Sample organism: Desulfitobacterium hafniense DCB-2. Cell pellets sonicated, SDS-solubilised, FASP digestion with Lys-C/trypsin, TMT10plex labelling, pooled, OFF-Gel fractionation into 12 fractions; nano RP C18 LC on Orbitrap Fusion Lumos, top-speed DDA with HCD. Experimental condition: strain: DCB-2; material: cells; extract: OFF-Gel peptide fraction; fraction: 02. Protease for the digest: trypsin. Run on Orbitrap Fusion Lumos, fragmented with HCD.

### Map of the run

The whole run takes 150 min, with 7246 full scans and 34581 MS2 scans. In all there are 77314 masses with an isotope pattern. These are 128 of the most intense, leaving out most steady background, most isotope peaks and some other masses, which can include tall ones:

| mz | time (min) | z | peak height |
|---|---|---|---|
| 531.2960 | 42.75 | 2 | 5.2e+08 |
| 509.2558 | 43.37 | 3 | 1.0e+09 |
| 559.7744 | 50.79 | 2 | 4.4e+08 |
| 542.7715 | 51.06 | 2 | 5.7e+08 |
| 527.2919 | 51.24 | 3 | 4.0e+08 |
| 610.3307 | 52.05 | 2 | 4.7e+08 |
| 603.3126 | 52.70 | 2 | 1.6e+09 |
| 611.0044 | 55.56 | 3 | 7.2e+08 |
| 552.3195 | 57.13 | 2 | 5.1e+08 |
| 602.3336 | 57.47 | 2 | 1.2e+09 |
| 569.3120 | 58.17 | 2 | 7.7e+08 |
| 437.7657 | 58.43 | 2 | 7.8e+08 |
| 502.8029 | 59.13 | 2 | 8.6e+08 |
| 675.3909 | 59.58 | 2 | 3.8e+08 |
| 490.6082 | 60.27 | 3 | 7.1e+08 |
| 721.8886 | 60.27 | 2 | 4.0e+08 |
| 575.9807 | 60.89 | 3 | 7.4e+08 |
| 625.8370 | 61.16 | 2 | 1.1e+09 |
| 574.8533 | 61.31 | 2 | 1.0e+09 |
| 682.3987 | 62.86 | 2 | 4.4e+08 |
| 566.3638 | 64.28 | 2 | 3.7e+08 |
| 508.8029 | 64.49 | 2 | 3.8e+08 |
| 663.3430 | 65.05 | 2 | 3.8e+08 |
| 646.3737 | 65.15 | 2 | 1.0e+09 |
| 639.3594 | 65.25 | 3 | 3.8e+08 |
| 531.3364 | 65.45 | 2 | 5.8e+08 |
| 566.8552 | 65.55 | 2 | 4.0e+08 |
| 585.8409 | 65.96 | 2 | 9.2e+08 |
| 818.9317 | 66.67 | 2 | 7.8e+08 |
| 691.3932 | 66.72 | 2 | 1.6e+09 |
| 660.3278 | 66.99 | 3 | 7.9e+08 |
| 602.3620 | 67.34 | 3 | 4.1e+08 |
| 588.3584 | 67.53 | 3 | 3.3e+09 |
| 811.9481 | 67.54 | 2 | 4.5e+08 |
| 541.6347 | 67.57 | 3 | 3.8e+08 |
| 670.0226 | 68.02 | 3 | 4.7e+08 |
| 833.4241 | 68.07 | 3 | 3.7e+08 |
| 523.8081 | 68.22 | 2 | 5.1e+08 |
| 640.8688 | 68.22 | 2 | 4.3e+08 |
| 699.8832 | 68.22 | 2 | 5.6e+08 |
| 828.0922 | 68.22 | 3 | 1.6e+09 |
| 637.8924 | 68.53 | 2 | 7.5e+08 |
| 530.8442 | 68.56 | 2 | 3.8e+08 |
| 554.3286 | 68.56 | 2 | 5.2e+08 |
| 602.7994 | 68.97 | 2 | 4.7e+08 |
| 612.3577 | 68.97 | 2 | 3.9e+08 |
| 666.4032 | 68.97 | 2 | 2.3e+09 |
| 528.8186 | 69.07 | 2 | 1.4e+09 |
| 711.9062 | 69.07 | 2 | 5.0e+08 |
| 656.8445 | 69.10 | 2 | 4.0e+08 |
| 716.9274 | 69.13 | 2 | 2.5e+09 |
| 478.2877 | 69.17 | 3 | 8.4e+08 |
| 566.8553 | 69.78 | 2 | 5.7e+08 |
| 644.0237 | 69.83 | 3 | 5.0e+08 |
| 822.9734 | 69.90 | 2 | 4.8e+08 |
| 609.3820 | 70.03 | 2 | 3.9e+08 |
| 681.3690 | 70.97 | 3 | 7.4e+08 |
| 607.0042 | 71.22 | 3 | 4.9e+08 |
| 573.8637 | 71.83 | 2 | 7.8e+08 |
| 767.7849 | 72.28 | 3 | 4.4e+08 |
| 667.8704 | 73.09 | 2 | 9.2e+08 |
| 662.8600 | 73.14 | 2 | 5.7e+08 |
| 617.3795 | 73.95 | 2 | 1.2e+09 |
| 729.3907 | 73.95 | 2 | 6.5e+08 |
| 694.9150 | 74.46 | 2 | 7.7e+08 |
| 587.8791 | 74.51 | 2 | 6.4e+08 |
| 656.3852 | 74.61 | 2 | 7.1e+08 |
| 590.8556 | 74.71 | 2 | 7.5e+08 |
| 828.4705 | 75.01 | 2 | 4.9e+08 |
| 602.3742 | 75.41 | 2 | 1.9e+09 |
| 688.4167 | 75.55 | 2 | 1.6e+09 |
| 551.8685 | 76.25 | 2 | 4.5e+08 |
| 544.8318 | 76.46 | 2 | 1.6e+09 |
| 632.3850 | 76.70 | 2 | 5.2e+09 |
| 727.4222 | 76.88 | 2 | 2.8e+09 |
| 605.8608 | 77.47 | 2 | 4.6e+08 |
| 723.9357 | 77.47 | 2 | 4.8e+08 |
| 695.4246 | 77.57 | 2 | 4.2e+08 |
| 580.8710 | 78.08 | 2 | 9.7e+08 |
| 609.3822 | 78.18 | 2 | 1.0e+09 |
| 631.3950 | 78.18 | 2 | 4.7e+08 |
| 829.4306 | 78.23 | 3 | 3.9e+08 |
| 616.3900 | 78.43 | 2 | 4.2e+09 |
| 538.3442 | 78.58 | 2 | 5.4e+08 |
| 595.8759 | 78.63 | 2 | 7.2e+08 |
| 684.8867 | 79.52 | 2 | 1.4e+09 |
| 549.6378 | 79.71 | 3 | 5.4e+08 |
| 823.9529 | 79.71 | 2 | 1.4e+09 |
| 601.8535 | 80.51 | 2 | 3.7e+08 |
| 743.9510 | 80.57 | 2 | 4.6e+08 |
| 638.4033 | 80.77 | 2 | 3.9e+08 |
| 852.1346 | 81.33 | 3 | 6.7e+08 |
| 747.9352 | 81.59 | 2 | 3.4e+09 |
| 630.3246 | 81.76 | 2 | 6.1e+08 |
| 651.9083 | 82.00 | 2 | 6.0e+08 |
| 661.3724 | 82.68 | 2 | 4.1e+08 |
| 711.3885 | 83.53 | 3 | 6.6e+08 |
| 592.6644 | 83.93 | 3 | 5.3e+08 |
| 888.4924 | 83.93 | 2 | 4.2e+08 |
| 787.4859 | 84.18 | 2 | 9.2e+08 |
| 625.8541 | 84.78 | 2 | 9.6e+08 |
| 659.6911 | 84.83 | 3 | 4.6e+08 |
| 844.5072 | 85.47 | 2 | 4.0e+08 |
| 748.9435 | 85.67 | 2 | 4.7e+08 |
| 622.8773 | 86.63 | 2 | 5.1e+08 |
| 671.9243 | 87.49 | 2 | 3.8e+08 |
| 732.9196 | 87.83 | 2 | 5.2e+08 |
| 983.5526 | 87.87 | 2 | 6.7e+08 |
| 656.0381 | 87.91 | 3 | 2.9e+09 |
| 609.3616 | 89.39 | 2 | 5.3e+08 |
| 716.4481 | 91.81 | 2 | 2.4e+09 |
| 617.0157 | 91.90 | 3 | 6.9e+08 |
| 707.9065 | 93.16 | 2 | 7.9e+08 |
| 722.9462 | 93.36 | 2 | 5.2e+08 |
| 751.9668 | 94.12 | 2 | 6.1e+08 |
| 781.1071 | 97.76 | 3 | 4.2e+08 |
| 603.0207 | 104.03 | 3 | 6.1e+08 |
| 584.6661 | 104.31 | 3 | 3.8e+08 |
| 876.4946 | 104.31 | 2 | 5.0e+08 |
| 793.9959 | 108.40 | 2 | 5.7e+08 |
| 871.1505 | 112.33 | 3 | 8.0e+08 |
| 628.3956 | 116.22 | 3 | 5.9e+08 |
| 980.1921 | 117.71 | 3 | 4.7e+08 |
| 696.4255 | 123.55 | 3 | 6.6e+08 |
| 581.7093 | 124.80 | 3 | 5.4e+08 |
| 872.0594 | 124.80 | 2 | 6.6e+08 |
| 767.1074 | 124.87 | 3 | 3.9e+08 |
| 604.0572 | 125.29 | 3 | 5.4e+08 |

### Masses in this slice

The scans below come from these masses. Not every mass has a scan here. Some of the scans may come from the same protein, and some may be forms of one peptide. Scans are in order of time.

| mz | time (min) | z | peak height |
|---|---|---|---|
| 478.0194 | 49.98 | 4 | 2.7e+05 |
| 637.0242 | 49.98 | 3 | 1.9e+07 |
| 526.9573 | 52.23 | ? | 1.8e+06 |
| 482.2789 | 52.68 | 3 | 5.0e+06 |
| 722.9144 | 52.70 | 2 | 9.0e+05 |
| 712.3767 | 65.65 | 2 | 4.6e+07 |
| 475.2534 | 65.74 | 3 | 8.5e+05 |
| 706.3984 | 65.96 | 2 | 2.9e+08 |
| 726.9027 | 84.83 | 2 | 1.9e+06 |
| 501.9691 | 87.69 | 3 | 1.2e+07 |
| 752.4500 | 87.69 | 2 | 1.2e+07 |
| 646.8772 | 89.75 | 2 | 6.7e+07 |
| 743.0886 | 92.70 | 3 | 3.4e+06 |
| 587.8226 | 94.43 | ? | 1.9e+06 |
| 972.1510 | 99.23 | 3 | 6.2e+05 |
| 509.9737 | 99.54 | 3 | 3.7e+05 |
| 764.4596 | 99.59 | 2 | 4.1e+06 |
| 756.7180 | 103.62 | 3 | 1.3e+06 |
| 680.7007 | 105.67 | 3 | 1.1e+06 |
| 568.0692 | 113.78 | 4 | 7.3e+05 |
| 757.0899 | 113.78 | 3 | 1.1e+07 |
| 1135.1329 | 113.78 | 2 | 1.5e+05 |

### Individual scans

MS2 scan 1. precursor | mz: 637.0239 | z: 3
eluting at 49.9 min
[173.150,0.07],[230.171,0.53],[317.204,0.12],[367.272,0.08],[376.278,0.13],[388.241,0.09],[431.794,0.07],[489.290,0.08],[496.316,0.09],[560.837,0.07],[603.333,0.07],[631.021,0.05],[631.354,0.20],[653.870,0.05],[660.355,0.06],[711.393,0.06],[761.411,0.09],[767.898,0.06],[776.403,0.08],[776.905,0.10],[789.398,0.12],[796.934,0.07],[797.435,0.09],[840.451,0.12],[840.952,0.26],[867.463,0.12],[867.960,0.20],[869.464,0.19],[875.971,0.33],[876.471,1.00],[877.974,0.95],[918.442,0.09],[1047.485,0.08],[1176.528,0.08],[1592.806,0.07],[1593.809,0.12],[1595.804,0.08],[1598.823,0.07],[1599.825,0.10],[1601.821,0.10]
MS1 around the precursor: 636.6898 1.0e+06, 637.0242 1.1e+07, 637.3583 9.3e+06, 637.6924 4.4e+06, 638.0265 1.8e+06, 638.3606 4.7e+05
Fragment assignments: 230.171 cleaved tag, 317.204 b1, 367.272 y2²⁺, 376.278 y1, 388.241 b2, 431.794 y3²⁺, 489.290 b3, 496.316 y4²⁺, 560.837 y5²⁺, 603.333 b4, 631.021 prec-H2O³⁺, 631.354 prec-NH3³⁺, 653.870 y7²⁺, 660.355 b5, 761.411 y9²⁺, 789.398 b6, 796.934 y10²⁺, 797.435 y10²⁺+i, 918.442 b7, 1047.485 b8, 1176.528 b9
Shortlist:
1) [TMT6plex]-SATNGEEEEK[TMT6plex]K[TMT6plex]	0.99
Source protein: Sec-independent protein translocase protein TatA (tatA, B8G2L3)

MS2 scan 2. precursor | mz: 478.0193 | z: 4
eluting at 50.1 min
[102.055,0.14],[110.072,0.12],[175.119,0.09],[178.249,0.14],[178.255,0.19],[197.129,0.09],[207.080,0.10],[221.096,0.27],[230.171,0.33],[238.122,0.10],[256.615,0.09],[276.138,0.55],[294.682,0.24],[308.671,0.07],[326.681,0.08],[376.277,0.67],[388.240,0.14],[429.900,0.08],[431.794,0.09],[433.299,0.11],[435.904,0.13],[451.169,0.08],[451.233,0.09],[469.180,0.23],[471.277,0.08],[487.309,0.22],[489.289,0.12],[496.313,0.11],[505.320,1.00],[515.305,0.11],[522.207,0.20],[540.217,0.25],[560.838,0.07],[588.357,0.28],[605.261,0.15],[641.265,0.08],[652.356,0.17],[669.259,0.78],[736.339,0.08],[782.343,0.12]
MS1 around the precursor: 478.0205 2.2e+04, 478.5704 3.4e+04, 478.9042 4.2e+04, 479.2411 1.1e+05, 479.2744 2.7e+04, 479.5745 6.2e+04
Same neutral mass as scan 1, in a different charge state and at about the same time. Shared peaks include that scan's b2, b3, y1, y3²⁺, y4²⁺ and y5²⁺.
Fragment assignments: 102.055 imm(E), 230.171 cleaved tag, 376.277 y1, 388.240 b2, 431.794 y3²⁺, 471.277 b3-H2O, 487.309 y4-H2O²⁺, 489.289 b3, 496.313 y4²⁺, 560.838 y5²⁺
Shortlist:
1) [TMT6plex]-SATNGEEEEK[TMT6plex]K[TMT6plex]	0.95
2) [TMT6plex]-SATNGEEEK[TMT6plex]EK[TMT6plex]	0.05
Source protein: Sec-independent protein translocase protein TatA (tatA, B8G2L3)

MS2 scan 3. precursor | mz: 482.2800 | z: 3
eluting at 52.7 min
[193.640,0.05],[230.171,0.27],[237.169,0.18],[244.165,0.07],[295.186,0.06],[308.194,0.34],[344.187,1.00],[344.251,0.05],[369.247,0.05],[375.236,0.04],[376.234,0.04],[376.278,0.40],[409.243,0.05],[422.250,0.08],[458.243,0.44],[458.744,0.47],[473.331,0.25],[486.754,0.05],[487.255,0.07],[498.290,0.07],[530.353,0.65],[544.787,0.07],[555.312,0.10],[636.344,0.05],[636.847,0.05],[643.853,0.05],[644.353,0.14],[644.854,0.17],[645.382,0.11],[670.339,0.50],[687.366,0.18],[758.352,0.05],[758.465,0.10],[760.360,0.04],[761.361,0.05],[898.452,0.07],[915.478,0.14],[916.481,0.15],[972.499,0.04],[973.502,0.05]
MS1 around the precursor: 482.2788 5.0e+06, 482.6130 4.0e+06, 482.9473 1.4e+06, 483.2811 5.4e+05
Fragment assignments: 193.640 b1²⁺, 230.171 cleaved tag, 237.169 y2²⁺, 344.187 b4²⁺, 376.278 y1, 458.243 b6²⁺, 458.744 b6²⁺+i, 473.331 y2, 486.754 b7²⁺, 487.255 b7²⁺+i, 498.290 b2-NH3, 530.353 y3, 555.312 b3-NH3, 645.382 y4, 670.339 b4-NH3, 687.366 b4, 758.465 y5, 898.452 b6-NH3, 915.478 b6, 916.481 b6+i, 972.499 b7, 973.502 b7+i
Shortlist:
1) [TMT6plex]-REGDIDGPK[TMT6plex]	0.99
Source protein: Iron-sulfur cluster binding protein (Dhaf_3260, B8G1M6)

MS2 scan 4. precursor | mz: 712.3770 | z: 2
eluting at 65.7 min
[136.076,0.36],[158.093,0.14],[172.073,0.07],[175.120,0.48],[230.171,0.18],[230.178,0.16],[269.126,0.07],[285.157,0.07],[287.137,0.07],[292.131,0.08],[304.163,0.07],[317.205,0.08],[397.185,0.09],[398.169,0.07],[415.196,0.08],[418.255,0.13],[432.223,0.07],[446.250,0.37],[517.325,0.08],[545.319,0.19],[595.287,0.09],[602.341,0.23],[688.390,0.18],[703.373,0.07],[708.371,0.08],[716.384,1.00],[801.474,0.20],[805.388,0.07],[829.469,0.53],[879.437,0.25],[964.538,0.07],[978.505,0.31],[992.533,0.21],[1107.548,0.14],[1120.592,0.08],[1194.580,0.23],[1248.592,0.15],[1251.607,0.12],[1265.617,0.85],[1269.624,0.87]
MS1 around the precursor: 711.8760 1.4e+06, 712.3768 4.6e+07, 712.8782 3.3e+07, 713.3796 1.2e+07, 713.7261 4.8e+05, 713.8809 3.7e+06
Fragment assignments: 136.076 imm(Y), 158.093 y1-NH3, 172.073 int GN, 175.120 y1, 230.171 cleaved tag, 285.157 int GNL, 287.137 y2-NH3, 292.131 int YQ, 304.163 y2, 317.205 b1, 415.196 y3-NH3, 418.255 a2, 432.223 y3, 446.250 b2, 517.325 a3, 545.319 b3, 595.287 y4, 602.341 b4, 688.390 a5, 703.373 prec-H2O²⁺, 708.371 y5, 716.384 b5, 801.474 a6, 805.388 y6-NH3, 829.469 b6, 879.437 y7, 964.538 a7, 978.505 y8, 992.533 b7, 1107.548 y9, 1120.592 b8
Shortlist:
1) [TMT6plex]-SEVGNLYQER	0.99
Source protein: Uroporphyrinogen decarboxylase (URO-D) domain-containing protein (Dhaf_0721, B8FVZ9)

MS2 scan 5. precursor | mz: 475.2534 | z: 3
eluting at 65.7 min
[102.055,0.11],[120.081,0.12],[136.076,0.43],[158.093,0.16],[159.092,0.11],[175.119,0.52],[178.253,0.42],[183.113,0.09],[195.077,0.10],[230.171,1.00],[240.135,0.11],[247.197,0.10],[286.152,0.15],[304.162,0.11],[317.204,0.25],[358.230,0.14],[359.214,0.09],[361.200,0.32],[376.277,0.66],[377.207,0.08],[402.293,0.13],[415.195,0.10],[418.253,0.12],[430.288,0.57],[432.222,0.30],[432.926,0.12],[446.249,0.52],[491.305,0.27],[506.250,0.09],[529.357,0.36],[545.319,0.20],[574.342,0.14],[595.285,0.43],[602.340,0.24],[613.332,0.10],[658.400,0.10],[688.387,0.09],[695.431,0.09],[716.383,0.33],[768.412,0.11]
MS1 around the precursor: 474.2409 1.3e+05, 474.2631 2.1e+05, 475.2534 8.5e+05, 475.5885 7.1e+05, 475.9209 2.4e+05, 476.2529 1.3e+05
Same neutral mass as scan 4, in a different charge state and at about the same time. The peaks in common include that scan's b2, b3, b4, b5, y1, y2, y3 and y4.
Fragment assignments: 102.055 imm(E), 136.076 imm(Y), 158.093 y1-NH3, 175.119 y1, 230.171 cleaved tag, 286.152 y2-H2O, 304.162 y2, 317.204 b1, 415.195 y3-NH3, 418.253 a2, 432.222 y3, 446.249 b2, 545.319 b3, 574.342 a4, 595.285 y4, 602.340 b4, 688.387 a5, 716.383 b5
Shortlist:
1) [TMT6plex]-SEVGNLYQER	0.99
Source protein: Uroporphyrinogen decarboxylase (URO-D) domain-containing protein (Dhaf_0721, B8FVZ9)

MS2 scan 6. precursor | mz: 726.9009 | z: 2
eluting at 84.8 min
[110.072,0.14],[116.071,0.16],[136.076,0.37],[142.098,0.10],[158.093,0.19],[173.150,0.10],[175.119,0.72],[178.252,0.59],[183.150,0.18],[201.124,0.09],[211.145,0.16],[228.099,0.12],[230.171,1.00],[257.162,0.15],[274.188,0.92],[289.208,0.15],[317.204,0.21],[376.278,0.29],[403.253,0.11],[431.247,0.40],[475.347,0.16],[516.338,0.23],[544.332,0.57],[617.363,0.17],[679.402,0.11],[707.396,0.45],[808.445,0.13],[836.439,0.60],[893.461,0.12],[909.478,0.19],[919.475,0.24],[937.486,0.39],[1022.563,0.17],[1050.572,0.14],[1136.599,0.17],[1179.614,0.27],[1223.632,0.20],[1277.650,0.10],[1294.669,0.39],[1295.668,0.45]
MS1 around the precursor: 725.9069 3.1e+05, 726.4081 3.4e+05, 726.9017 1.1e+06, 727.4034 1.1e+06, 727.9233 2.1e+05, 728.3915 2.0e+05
Fragment assignments: 136.076 imm(Y), 158.093 y1-NH3, 175.119 y1, 230.171 cleaved tag, 257.162 y2-NH3, 274.188 y2, 289.208 a1, 317.204 b1, 403.253 a2, 431.247 b2, 516.338 a3, 544.332 b3, 617.363 y5, 679.402 a4, 707.396 b4, 808.445 a5, 836.439 b5, 909.478 y7, 919.475 b6-H2O, 937.486 b6, 1022.563 y8, 1050.572 b7, 1136.599 y9, 1179.614 b8
Shortlist:
1) [TMT6plex]-SNLYETLEVR	0.99
Source protein: GntR domain protein (Dhaf_1578, B8FPA3)

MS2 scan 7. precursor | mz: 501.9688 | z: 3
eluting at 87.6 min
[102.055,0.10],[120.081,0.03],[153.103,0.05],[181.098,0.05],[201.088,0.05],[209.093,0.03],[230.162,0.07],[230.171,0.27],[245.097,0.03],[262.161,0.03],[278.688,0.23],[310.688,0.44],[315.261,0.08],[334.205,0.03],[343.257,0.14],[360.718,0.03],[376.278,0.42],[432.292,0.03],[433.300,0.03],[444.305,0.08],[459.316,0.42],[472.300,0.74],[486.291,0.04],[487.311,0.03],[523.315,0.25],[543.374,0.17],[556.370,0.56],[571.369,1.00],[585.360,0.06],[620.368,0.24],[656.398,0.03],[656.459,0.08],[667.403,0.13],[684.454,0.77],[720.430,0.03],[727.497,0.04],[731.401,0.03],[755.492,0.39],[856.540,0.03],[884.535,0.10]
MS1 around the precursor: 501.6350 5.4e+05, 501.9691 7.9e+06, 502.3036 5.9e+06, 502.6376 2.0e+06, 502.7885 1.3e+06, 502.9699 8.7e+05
Fragment assignments: 102.055 imm(E), 201.088 int AE, 230.162 y2-CH4SO²⁺, 230.171 cleaved tag, 245.097 int PM[Oxidation], 262.161 y2²⁺, 278.688 y3-CH4SO²⁺, 310.688 y3²⁺, 315.261 a1, 343.257 b1, 376.278 y1, 444.305 a2, 459.316 y2-CH4SO, 472.300 b2, 523.315 y2, 543.374 a3, 556.370 y3-CH4SO, 571.369 b3, 620.368 y3, 656.459 a4, 684.454 b4, 727.497 a5, 731.401 y4-H2O, 755.492 b5, 856.540 a6, 884.535 b6
Shortlist:
1) [TMT6plex]-IEVLAEPM[Oxidation]K[TMT6plex]	0.99
Source protein: RNA-binding protein KhpB (khpB, B8G0L4)

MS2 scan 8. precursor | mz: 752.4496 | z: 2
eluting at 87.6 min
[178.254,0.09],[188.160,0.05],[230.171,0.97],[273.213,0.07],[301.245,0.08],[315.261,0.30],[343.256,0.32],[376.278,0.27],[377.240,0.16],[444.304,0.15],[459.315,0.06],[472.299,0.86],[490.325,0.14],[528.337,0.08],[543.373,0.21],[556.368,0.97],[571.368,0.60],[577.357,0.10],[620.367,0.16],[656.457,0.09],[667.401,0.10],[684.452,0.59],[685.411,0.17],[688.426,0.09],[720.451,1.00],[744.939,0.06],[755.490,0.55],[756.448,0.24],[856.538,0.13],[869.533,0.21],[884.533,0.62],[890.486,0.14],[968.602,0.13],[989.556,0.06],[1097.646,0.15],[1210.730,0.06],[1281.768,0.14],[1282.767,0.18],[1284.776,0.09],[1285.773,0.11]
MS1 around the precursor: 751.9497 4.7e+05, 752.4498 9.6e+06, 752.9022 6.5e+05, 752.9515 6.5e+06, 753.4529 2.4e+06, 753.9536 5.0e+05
Same neutral mass as scan 7, in a different charge state and at about the same time. The peaks in common include that scan's b1, b2, b3, b4, b5, b6, y1 and y3.
Fragment assignments: 230.171 cleaved tag, 315.261 a1, 343.256 b1, 376.278 y1, 444.304 a2, 459.315 y2-CH4SO, 472.299 b2, 543.373 a3, 556.368 y3-CH4SO, 571.368 b3, 620.367 y3, 656.457 a4, 684.452 b4, 685.411 y4-CH4SO, 720.451 prec-CH4SO²⁺, 755.490 b5, 756.448 y5-CH4SO, 856.538 a6, 869.533 y6-CH4SO, 884.533 b6, 968.602 y7-CH4SO, 1097.646 y8-CH4SO
Shortlist:
1) [TMT6plex]-IEVLAEPM[Oxidation]K[TMT6plex]	0.99
Source protein: RNA-binding protein KhpB (khpB, B8G0L4)

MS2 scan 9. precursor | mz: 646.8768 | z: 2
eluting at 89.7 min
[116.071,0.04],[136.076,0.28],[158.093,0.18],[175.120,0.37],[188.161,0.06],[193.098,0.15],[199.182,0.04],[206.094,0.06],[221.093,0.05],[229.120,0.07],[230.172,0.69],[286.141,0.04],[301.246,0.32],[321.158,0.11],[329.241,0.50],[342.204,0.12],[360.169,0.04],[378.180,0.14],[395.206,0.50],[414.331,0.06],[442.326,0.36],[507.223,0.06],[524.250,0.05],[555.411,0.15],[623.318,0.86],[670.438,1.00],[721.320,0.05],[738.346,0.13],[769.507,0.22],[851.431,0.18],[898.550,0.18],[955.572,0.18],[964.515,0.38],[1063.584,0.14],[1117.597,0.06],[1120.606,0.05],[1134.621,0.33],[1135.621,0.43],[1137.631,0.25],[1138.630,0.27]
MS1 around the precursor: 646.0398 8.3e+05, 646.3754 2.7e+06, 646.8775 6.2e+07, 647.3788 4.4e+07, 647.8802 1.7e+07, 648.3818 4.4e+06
Fragment assignments: 136.076 imm(Y), 158.093 y1-NH3, 175.120 y1, 193.098 int GY-CO, 221.093 int GY, 229.120 int ID, 230.172 cleaved tag, 286.141 int VEG, 301.246 a1, 321.158 y2-NH3, 329.241 b1, 342.204 int IID, 378.180 y3-NH3, 395.206 y3, 414.331 a2, 442.326 b2, 507.223 y4-NH3, 524.250 y4, 555.411 b3, 623.318 y5, 670.438 b4, 721.320 y6-NH3, 738.346 y6, 769.507 b5, 851.431 y7, 898.550 b6, 955.572 b7, 964.515 y8
Shortlist:
1) [TMT6plex]-VIIDVEGYR	0.99
Source protein: RNA-binding protein KhpB (khpB, B8G0L4)

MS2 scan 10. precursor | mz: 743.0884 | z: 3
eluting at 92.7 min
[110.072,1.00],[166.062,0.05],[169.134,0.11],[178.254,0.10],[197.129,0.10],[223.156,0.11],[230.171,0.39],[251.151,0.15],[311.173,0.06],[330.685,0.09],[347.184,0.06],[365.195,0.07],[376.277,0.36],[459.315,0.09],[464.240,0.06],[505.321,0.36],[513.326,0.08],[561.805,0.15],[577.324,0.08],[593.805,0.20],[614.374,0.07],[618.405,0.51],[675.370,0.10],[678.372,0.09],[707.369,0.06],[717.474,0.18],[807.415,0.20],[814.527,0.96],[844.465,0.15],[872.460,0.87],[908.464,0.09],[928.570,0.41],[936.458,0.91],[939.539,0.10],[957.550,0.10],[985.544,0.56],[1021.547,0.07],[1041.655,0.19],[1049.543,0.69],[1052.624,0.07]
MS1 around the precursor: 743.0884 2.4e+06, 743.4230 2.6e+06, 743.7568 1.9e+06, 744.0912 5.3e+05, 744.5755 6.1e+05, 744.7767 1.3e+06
Fragment assignments: 110.072 imm(H), 169.134 int PV-CO, 197.129 int PV, 223.156 int IH-CO, 230.171 cleaved tag, 251.151 int IH, 311.173 int NPV, 365.195 int HLN, 376.277 y1, 464.240 b2, 505.321 y2, 513.326 b3-CH4SO, 577.324 b3, 593.805 b8²⁺, 614.374 b4-CH4SO, 618.405 y3, 678.372 b4, 707.369 b10²⁺, 717.474 y4, 807.415 b5, 814.527 y5, 872.460 b6-CH4SO, 908.464 a6, 928.570 y6, 936.458 b6, 985.544 b7-CH4SO, 1021.547 a7, 1041.655 y7, 1049.543 b7
Shortlist:
1) [TMT6plex]-SM[Oxidation]ITEEIHLNPVLEK[TMT6plex]	0.99
Source protein: Iron-sulfur cluster binding protein (Dhaf_3260, B8G1M6)

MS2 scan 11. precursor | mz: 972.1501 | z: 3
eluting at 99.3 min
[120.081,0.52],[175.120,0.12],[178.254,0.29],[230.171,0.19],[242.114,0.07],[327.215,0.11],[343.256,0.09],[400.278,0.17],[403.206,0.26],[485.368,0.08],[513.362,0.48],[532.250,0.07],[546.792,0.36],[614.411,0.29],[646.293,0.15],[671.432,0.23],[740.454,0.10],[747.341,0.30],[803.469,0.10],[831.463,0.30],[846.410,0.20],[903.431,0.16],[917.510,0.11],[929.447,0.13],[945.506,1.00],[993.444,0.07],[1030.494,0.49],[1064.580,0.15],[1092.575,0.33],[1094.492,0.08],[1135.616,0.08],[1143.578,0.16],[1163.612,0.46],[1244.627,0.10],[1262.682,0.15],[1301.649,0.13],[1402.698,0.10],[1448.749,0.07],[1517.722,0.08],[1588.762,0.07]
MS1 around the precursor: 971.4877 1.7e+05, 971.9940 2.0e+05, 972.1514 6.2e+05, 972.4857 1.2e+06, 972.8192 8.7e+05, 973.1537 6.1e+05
Fragment assignments: 120.081 imm(F), 175.120 y1, 230.171 cleaved tag, 343.256 b1, 400.278 b2, 403.206 y4, 485.368 a3, 513.362 b3, 532.250 y5, 614.411 b4, 646.293 y6, 671.432 b5, 747.341 y7, 803.469 a6, 831.463 b6, 846.410 y8, 903.431 y18-NH3²⁺, 917.510 a7, 929.447 y9-CH4SO, 945.506 b7, 993.444 y9, 1030.494 y10-CH4SO, 1064.580 a8, 1092.575 b8, 1094.492 y10, 1135.616 a9, 1143.578 y11-CH4SO, 1163.612 b9, 1244.627 y12-CH4SO, 1262.682 b10, 1301.649 y13-CH4SO, 1402.698 y14-CH4SO, 1448.749 b12, 1517.722 y15-CH4SO, 1588.762 y16-CH4SO
Shortlist:
1) [TMT6plex]-IGITGC[Carbamidomethyl]NFAVADTGTITM[Oxidation]VTNEGNGR	0.99
Source protein: Iron-sulfur cluster binding protein (Dhaf_3260, B8G1M6)

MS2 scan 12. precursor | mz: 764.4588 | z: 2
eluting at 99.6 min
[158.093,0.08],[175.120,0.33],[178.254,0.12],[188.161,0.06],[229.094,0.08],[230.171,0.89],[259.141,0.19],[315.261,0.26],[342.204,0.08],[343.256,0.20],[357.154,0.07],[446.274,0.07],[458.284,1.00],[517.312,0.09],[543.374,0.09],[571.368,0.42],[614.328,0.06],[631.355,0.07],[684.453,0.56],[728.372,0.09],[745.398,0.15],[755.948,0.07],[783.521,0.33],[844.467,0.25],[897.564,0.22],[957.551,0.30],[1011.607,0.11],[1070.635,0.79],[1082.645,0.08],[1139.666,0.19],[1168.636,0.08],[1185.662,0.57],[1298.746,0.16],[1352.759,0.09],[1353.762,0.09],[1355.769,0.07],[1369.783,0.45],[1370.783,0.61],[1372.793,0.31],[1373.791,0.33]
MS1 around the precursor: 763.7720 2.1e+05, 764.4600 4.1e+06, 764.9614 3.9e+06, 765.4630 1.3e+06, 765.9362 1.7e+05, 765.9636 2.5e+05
Fragment assignments: 158.093 y1-NH3, 175.120 y1, 229.094 int NN, 230.171 cleaved tag, 259.141 y2-NH3, 315.261 a1, 342.204 int DIL, 343.256 b1, 357.154 int NNAG, 446.274 y4, 458.284 b2, 517.312 y5, 543.374 a3, 571.368 b3, 614.328 y6-NH3, 631.355 y6, 684.453 b4, 728.372 y7-NH3, 745.398 y7, 755.948 prec-NH3²⁺, 783.521 b5, 844.467 y8, 897.564 b6, 957.551 y9, 1011.607 b7, 1070.635 y10, 1082.645 b8, 1139.666 b9, 1168.636 y11-NH3, 1185.662 y11
Shortlist:
1) [TMT6plex]-IDILVNNAGITR	0.99
Source protein: 3-oxoacyl-[acyl-carrier-protein] reductase (Dhaf_3817, B8FRS3)

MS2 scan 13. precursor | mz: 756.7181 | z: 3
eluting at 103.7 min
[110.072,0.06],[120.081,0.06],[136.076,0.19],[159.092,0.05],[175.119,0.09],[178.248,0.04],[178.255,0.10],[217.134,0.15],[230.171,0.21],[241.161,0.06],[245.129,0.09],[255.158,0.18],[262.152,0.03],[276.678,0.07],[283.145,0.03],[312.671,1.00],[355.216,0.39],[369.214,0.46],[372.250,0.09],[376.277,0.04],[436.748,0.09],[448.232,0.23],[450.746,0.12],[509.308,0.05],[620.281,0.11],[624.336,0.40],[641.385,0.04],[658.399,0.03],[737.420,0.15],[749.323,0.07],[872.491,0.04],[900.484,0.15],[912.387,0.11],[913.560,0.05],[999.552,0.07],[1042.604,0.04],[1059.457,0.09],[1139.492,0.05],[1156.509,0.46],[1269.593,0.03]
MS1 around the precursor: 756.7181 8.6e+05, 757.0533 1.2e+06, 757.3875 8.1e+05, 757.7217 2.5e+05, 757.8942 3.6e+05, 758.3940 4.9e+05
Fragment assignments: 110.072 imm(H), 120.081 imm(F), 136.076 imm(Y), 159.092 imm(W), 175.119 y1, 230.171 cleaved tag, 245.129 y2-NH3, 255.158 b3²⁺, 262.152 y2, 312.671 b4²⁺, 369.214 b5²⁺, 372.250 b2, 448.232 y3, 450.746 b6²⁺, 509.308 b3, 620.281 y5, 624.336 b4, 737.420 b5, 749.323 y6, 872.491 a6, 900.484 b6, 912.387 y7, 999.552 b7, 1059.457 y8, 1139.492 y9-NH3, 1156.509 y9, 1269.593 y10
Shortlist:
1) [TMT6plex]-AAHDIYVIPFYEGDWSR	0.99
Source protein: Uroporphyrinogen decarboxylase (URO-D) domain-containing protein (Dhaf_0721, B8FVZ9)

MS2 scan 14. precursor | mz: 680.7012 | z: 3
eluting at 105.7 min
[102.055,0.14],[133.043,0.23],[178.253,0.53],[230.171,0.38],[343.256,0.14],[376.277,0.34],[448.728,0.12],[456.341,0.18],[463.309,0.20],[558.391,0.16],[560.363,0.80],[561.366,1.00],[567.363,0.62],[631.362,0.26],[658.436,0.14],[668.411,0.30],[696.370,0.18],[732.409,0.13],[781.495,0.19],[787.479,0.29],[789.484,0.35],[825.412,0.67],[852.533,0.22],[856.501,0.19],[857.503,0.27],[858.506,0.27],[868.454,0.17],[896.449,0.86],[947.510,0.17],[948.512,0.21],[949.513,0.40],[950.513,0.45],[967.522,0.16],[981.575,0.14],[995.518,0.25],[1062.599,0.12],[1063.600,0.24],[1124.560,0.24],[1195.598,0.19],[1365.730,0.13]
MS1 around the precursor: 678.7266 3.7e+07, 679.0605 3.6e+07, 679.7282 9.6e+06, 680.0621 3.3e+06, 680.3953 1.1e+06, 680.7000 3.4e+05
Fragment assignments: 102.055 imm(E), 448.728 b8²⁺, 567.363 y5-CH4SO, 631.362 y5, 668.411 y6-CH4SO, 696.370 b6, 732.409 y6, 781.495 y7-CH4SO, 825.412 b7, 852.533 y8-CH4SO, 868.454 a8, 896.449 b8, 967.522 a9, 981.575 y9-CH4SO, 995.518 b9, 1124.560 b10, 1195.598 b11
Shortlist:
1) RPEELAEAVEALTPLVM[Oxidation]R	0.85
2) RPEELAEAVEALTP[Oxidation]LVMR	0.05
Source protein: Uroporphyrinogen decarboxylase (URO-D) domain-containing protein (Dhaf_0721, B8FVZ9)

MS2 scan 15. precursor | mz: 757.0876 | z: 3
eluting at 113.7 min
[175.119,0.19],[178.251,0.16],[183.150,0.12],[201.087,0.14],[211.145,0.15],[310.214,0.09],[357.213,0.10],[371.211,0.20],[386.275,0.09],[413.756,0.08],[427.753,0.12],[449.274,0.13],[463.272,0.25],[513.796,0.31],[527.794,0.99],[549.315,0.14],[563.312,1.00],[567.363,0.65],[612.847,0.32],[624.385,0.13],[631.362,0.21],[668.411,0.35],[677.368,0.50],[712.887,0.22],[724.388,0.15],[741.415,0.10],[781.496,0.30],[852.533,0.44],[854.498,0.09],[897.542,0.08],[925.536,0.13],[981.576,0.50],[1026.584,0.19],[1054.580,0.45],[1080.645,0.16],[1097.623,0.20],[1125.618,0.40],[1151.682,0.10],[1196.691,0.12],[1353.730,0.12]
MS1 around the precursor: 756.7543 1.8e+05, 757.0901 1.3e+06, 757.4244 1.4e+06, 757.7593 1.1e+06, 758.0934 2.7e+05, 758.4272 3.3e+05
Compared with scan 14, this peptide measures about 229.16 Da heavier. Recurring here: that scan's y5. Shifted by that mass, divided by the ion's charge: scan 14's b6 to 925.536, b7 to 1054.580, b8 to 1125.618, b8²⁺ to 563.312, b10 to 1353.730.
Fragment assignments: 175.119 y1, 183.150 int PL-CO, 201.087 int AE, 211.145 int PL, 310.214 int PLV, 371.211 b4²⁺, 386.275 b1, 427.753 b5²⁺, 463.272 b6²⁺, 527.794 b7²⁺, 563.312 b8²⁺, 567.363 y5-CH4SO, 612.847 b9²⁺, 631.362 y5, 668.411 y6-CH4SO, 677.368 b10²⁺, 712.887 b11²⁺, 724.388 b4-NH3, 741.415 b4, 781.496 y7-CH4SO, 852.533 y8-CH4SO, 854.498 b5, 897.542 a6, 925.536 b6, 981.576 y9-CH4SO, 1026.584 a7, 1054.580 b7, 1080.645 y10-CH4SO, 1097.623 a8, 1125.618 b8, 1151.682 y11-CH4SO, 1353.730 b10
Shortlist:
1) [TMT6plex]-RPEELAEAVEALTPLVM[Oxidation]R	0.99
Source protein: Uroporphyrinogen decarboxylase (URO-D) domain-containing protein (Dhaf_0721, B8FVZ9)

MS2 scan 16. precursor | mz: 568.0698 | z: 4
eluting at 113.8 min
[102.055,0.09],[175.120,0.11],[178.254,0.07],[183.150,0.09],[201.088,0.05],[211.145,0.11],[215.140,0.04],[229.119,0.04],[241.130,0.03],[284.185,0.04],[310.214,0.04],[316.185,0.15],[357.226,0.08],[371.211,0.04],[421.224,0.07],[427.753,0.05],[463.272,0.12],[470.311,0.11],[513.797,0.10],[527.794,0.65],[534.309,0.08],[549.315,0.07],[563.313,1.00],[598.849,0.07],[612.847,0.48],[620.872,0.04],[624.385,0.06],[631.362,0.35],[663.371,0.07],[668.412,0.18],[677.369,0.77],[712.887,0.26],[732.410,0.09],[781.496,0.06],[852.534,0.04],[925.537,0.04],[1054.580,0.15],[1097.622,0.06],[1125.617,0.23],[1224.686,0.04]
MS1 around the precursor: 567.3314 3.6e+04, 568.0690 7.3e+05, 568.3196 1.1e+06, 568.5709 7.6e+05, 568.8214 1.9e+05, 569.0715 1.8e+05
The same neutral mass as scan 15, at another charge and at about the same time. Recurring here: scan 15's b7²⁺, b8, b8²⁺, b9²⁺, b10²⁺, b11²⁺, y1 and y5.
Fragment assignments: 102.055 imm(E), 175.120 y1, 183.150 int PL-CO, 201.088 int AE, 211.145 int PL, 215.140 int LT, 229.119 int VE, 284.185 y5-CH4SO²⁺, 310.214 int PLV, 316.185 y5²⁺, 357.226 y3-CH4SO, 371.211 b4²⁺, 421.224 y3, 427.753 b5²⁺, 463.272 b6²⁺, 470.311 y4-CH4SO, 527.794 b7²⁺, 534.309 y4, 563.313 b8²⁺, 612.847 b9²⁺, 631.362 y5, 668.412 y6-CH4SO, 677.369 b10²⁺, 712.887 b11²⁺, 732.410 y6, 781.496 y7-CH4SO, 852.534 y8-CH4SO, 925.537 b6, 1054.580 b7, 1097.622 a8, 1125.617 b8, 1224.686 b9
Shortlist:
1) [TMT6plex]-RPEELAEAVEALTPLVM[Oxidation]R	0.99
Source protein: Uroporphyrinogen decarboxylase (URO-D) domain-containing protein (Dhaf_0721, B8FVZ9)

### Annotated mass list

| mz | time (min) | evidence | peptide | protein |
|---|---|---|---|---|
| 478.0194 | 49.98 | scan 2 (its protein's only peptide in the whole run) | [TMT6plex]-SATNGEEEEK[TMT6plex]K[TMT6plex] | tatA (rests on one peptide) |
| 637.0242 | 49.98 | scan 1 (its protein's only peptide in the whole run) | [TMT6plex]-SATNGEEEEK[TMT6plex]K[TMT6plex] | tatA (rests on one peptide) |
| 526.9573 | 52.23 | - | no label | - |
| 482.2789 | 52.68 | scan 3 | [TMT6plex]-REGDIDGPK[TMT6plex] | Iron-sulfur cluster binding protein (B8G1M6) |
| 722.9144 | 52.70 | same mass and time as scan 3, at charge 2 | [TMT6plex]-REGDIDGPK[TMT6plex] | Iron-sulfur cluster binding protein (B8G1M6) |
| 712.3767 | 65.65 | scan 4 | [TMT6plex]-SEVGNLYQER | Uroporphyrinogen decarboxylase (URO-D) domain-containing protein (B8FVZ9) |
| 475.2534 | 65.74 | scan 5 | [TMT6plex]-SEVGNLYQER | Uroporphyrinogen decarboxylase (URO-D) domain-containing protein (B8FVZ9) |
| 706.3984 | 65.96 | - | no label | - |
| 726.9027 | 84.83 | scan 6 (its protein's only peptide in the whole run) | [TMT6plex]-SNLYETLEVR | GntR domain protein (B8FPA3) (rests on one peptide) |
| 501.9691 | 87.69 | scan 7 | [TMT6plex]-IEVLAEPM[Oxidation]K[TMT6plex] | khpB |
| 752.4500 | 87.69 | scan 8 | [TMT6plex]-IEVLAEPM[Oxidation]K[TMT6plex] | khpB |
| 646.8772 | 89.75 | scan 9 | [TMT6plex]-VIIDVEGYR | khpB |
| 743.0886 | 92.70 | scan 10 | [TMT6plex]-SM[Oxidation]ITEEIHLNPVLEK[TMT6plex] | Iron-sulfur cluster binding protein (B8G1M6) |
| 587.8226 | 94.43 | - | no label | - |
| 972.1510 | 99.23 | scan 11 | [TMT6plex]-IGITGC[Carbamidomethyl]NFAVADTGTITM[Oxidation]VTNEGNGR | Iron-sulfur cluster binding protein (B8G1M6) |
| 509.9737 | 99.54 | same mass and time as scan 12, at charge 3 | [TMT6plex]-IDILVNNAGITR | 3-oxoacyl-[acyl-carrier-protein] reductase (B8FRS3) |
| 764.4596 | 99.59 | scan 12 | [TMT6plex]-IDILVNNAGITR | 3-oxoacyl-[acyl-carrier-protein] reductase (B8FRS3) |
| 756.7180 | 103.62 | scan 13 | [TMT6plex]-AAHDIYVIPFYEGDWSR | Uroporphyrinogen decarboxylase (URO-D) domain-containing protein (B8FVZ9) |
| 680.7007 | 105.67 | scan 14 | RPEELAEAVEALTPLVM[Oxidation]R (site uncertain) | Uroporphyrinogen decarboxylase (URO-D) domain-containing protein (B8FVZ9) |
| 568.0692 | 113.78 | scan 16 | [TMT6plex]-RPEELAEAVEALTPLVM[Oxidation]R | Uroporphyrinogen decarboxylase (URO-D) domain-containing protein (B8FVZ9) |
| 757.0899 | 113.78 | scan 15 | [TMT6plex]-RPEELAEAVEALTPLVM[Oxidation]R | Uroporphyrinogen decarboxylase (URO-D) domain-containing protein (B8FVZ9) |
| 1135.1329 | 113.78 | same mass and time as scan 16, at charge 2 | [TMT6plex]-RPEELAEAVEALTPLVM[Oxidation]R | Uroporphyrinogen decarboxylase (URO-D) domain-containing protein (B8FVZ9) |

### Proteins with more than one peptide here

- Scans 3, 10 and 11: 3 peptides of Iron-sulfur cluster binding protein (Dhaf_3260, B8G1M6). These scans cover residues 113-127, 200-225 and 278-286 of its 480 residues.
- Scans 4, 5, 13, 14, 15 and 16: 3 peptides of Uroporphyrinogen decarboxylase (URO-D) domain-containing protein (Dhaf_0721, B8FVZ9). These scans cover residues 2-11, 207-224 and 273-289 of its 391 residues.
- Scans 7, 8 and 9: 2 peptides of RNA-binding protein KhpB (khpB, B8G0L4). These scans cover residues 31-39 and 132-140 of its 212 residues.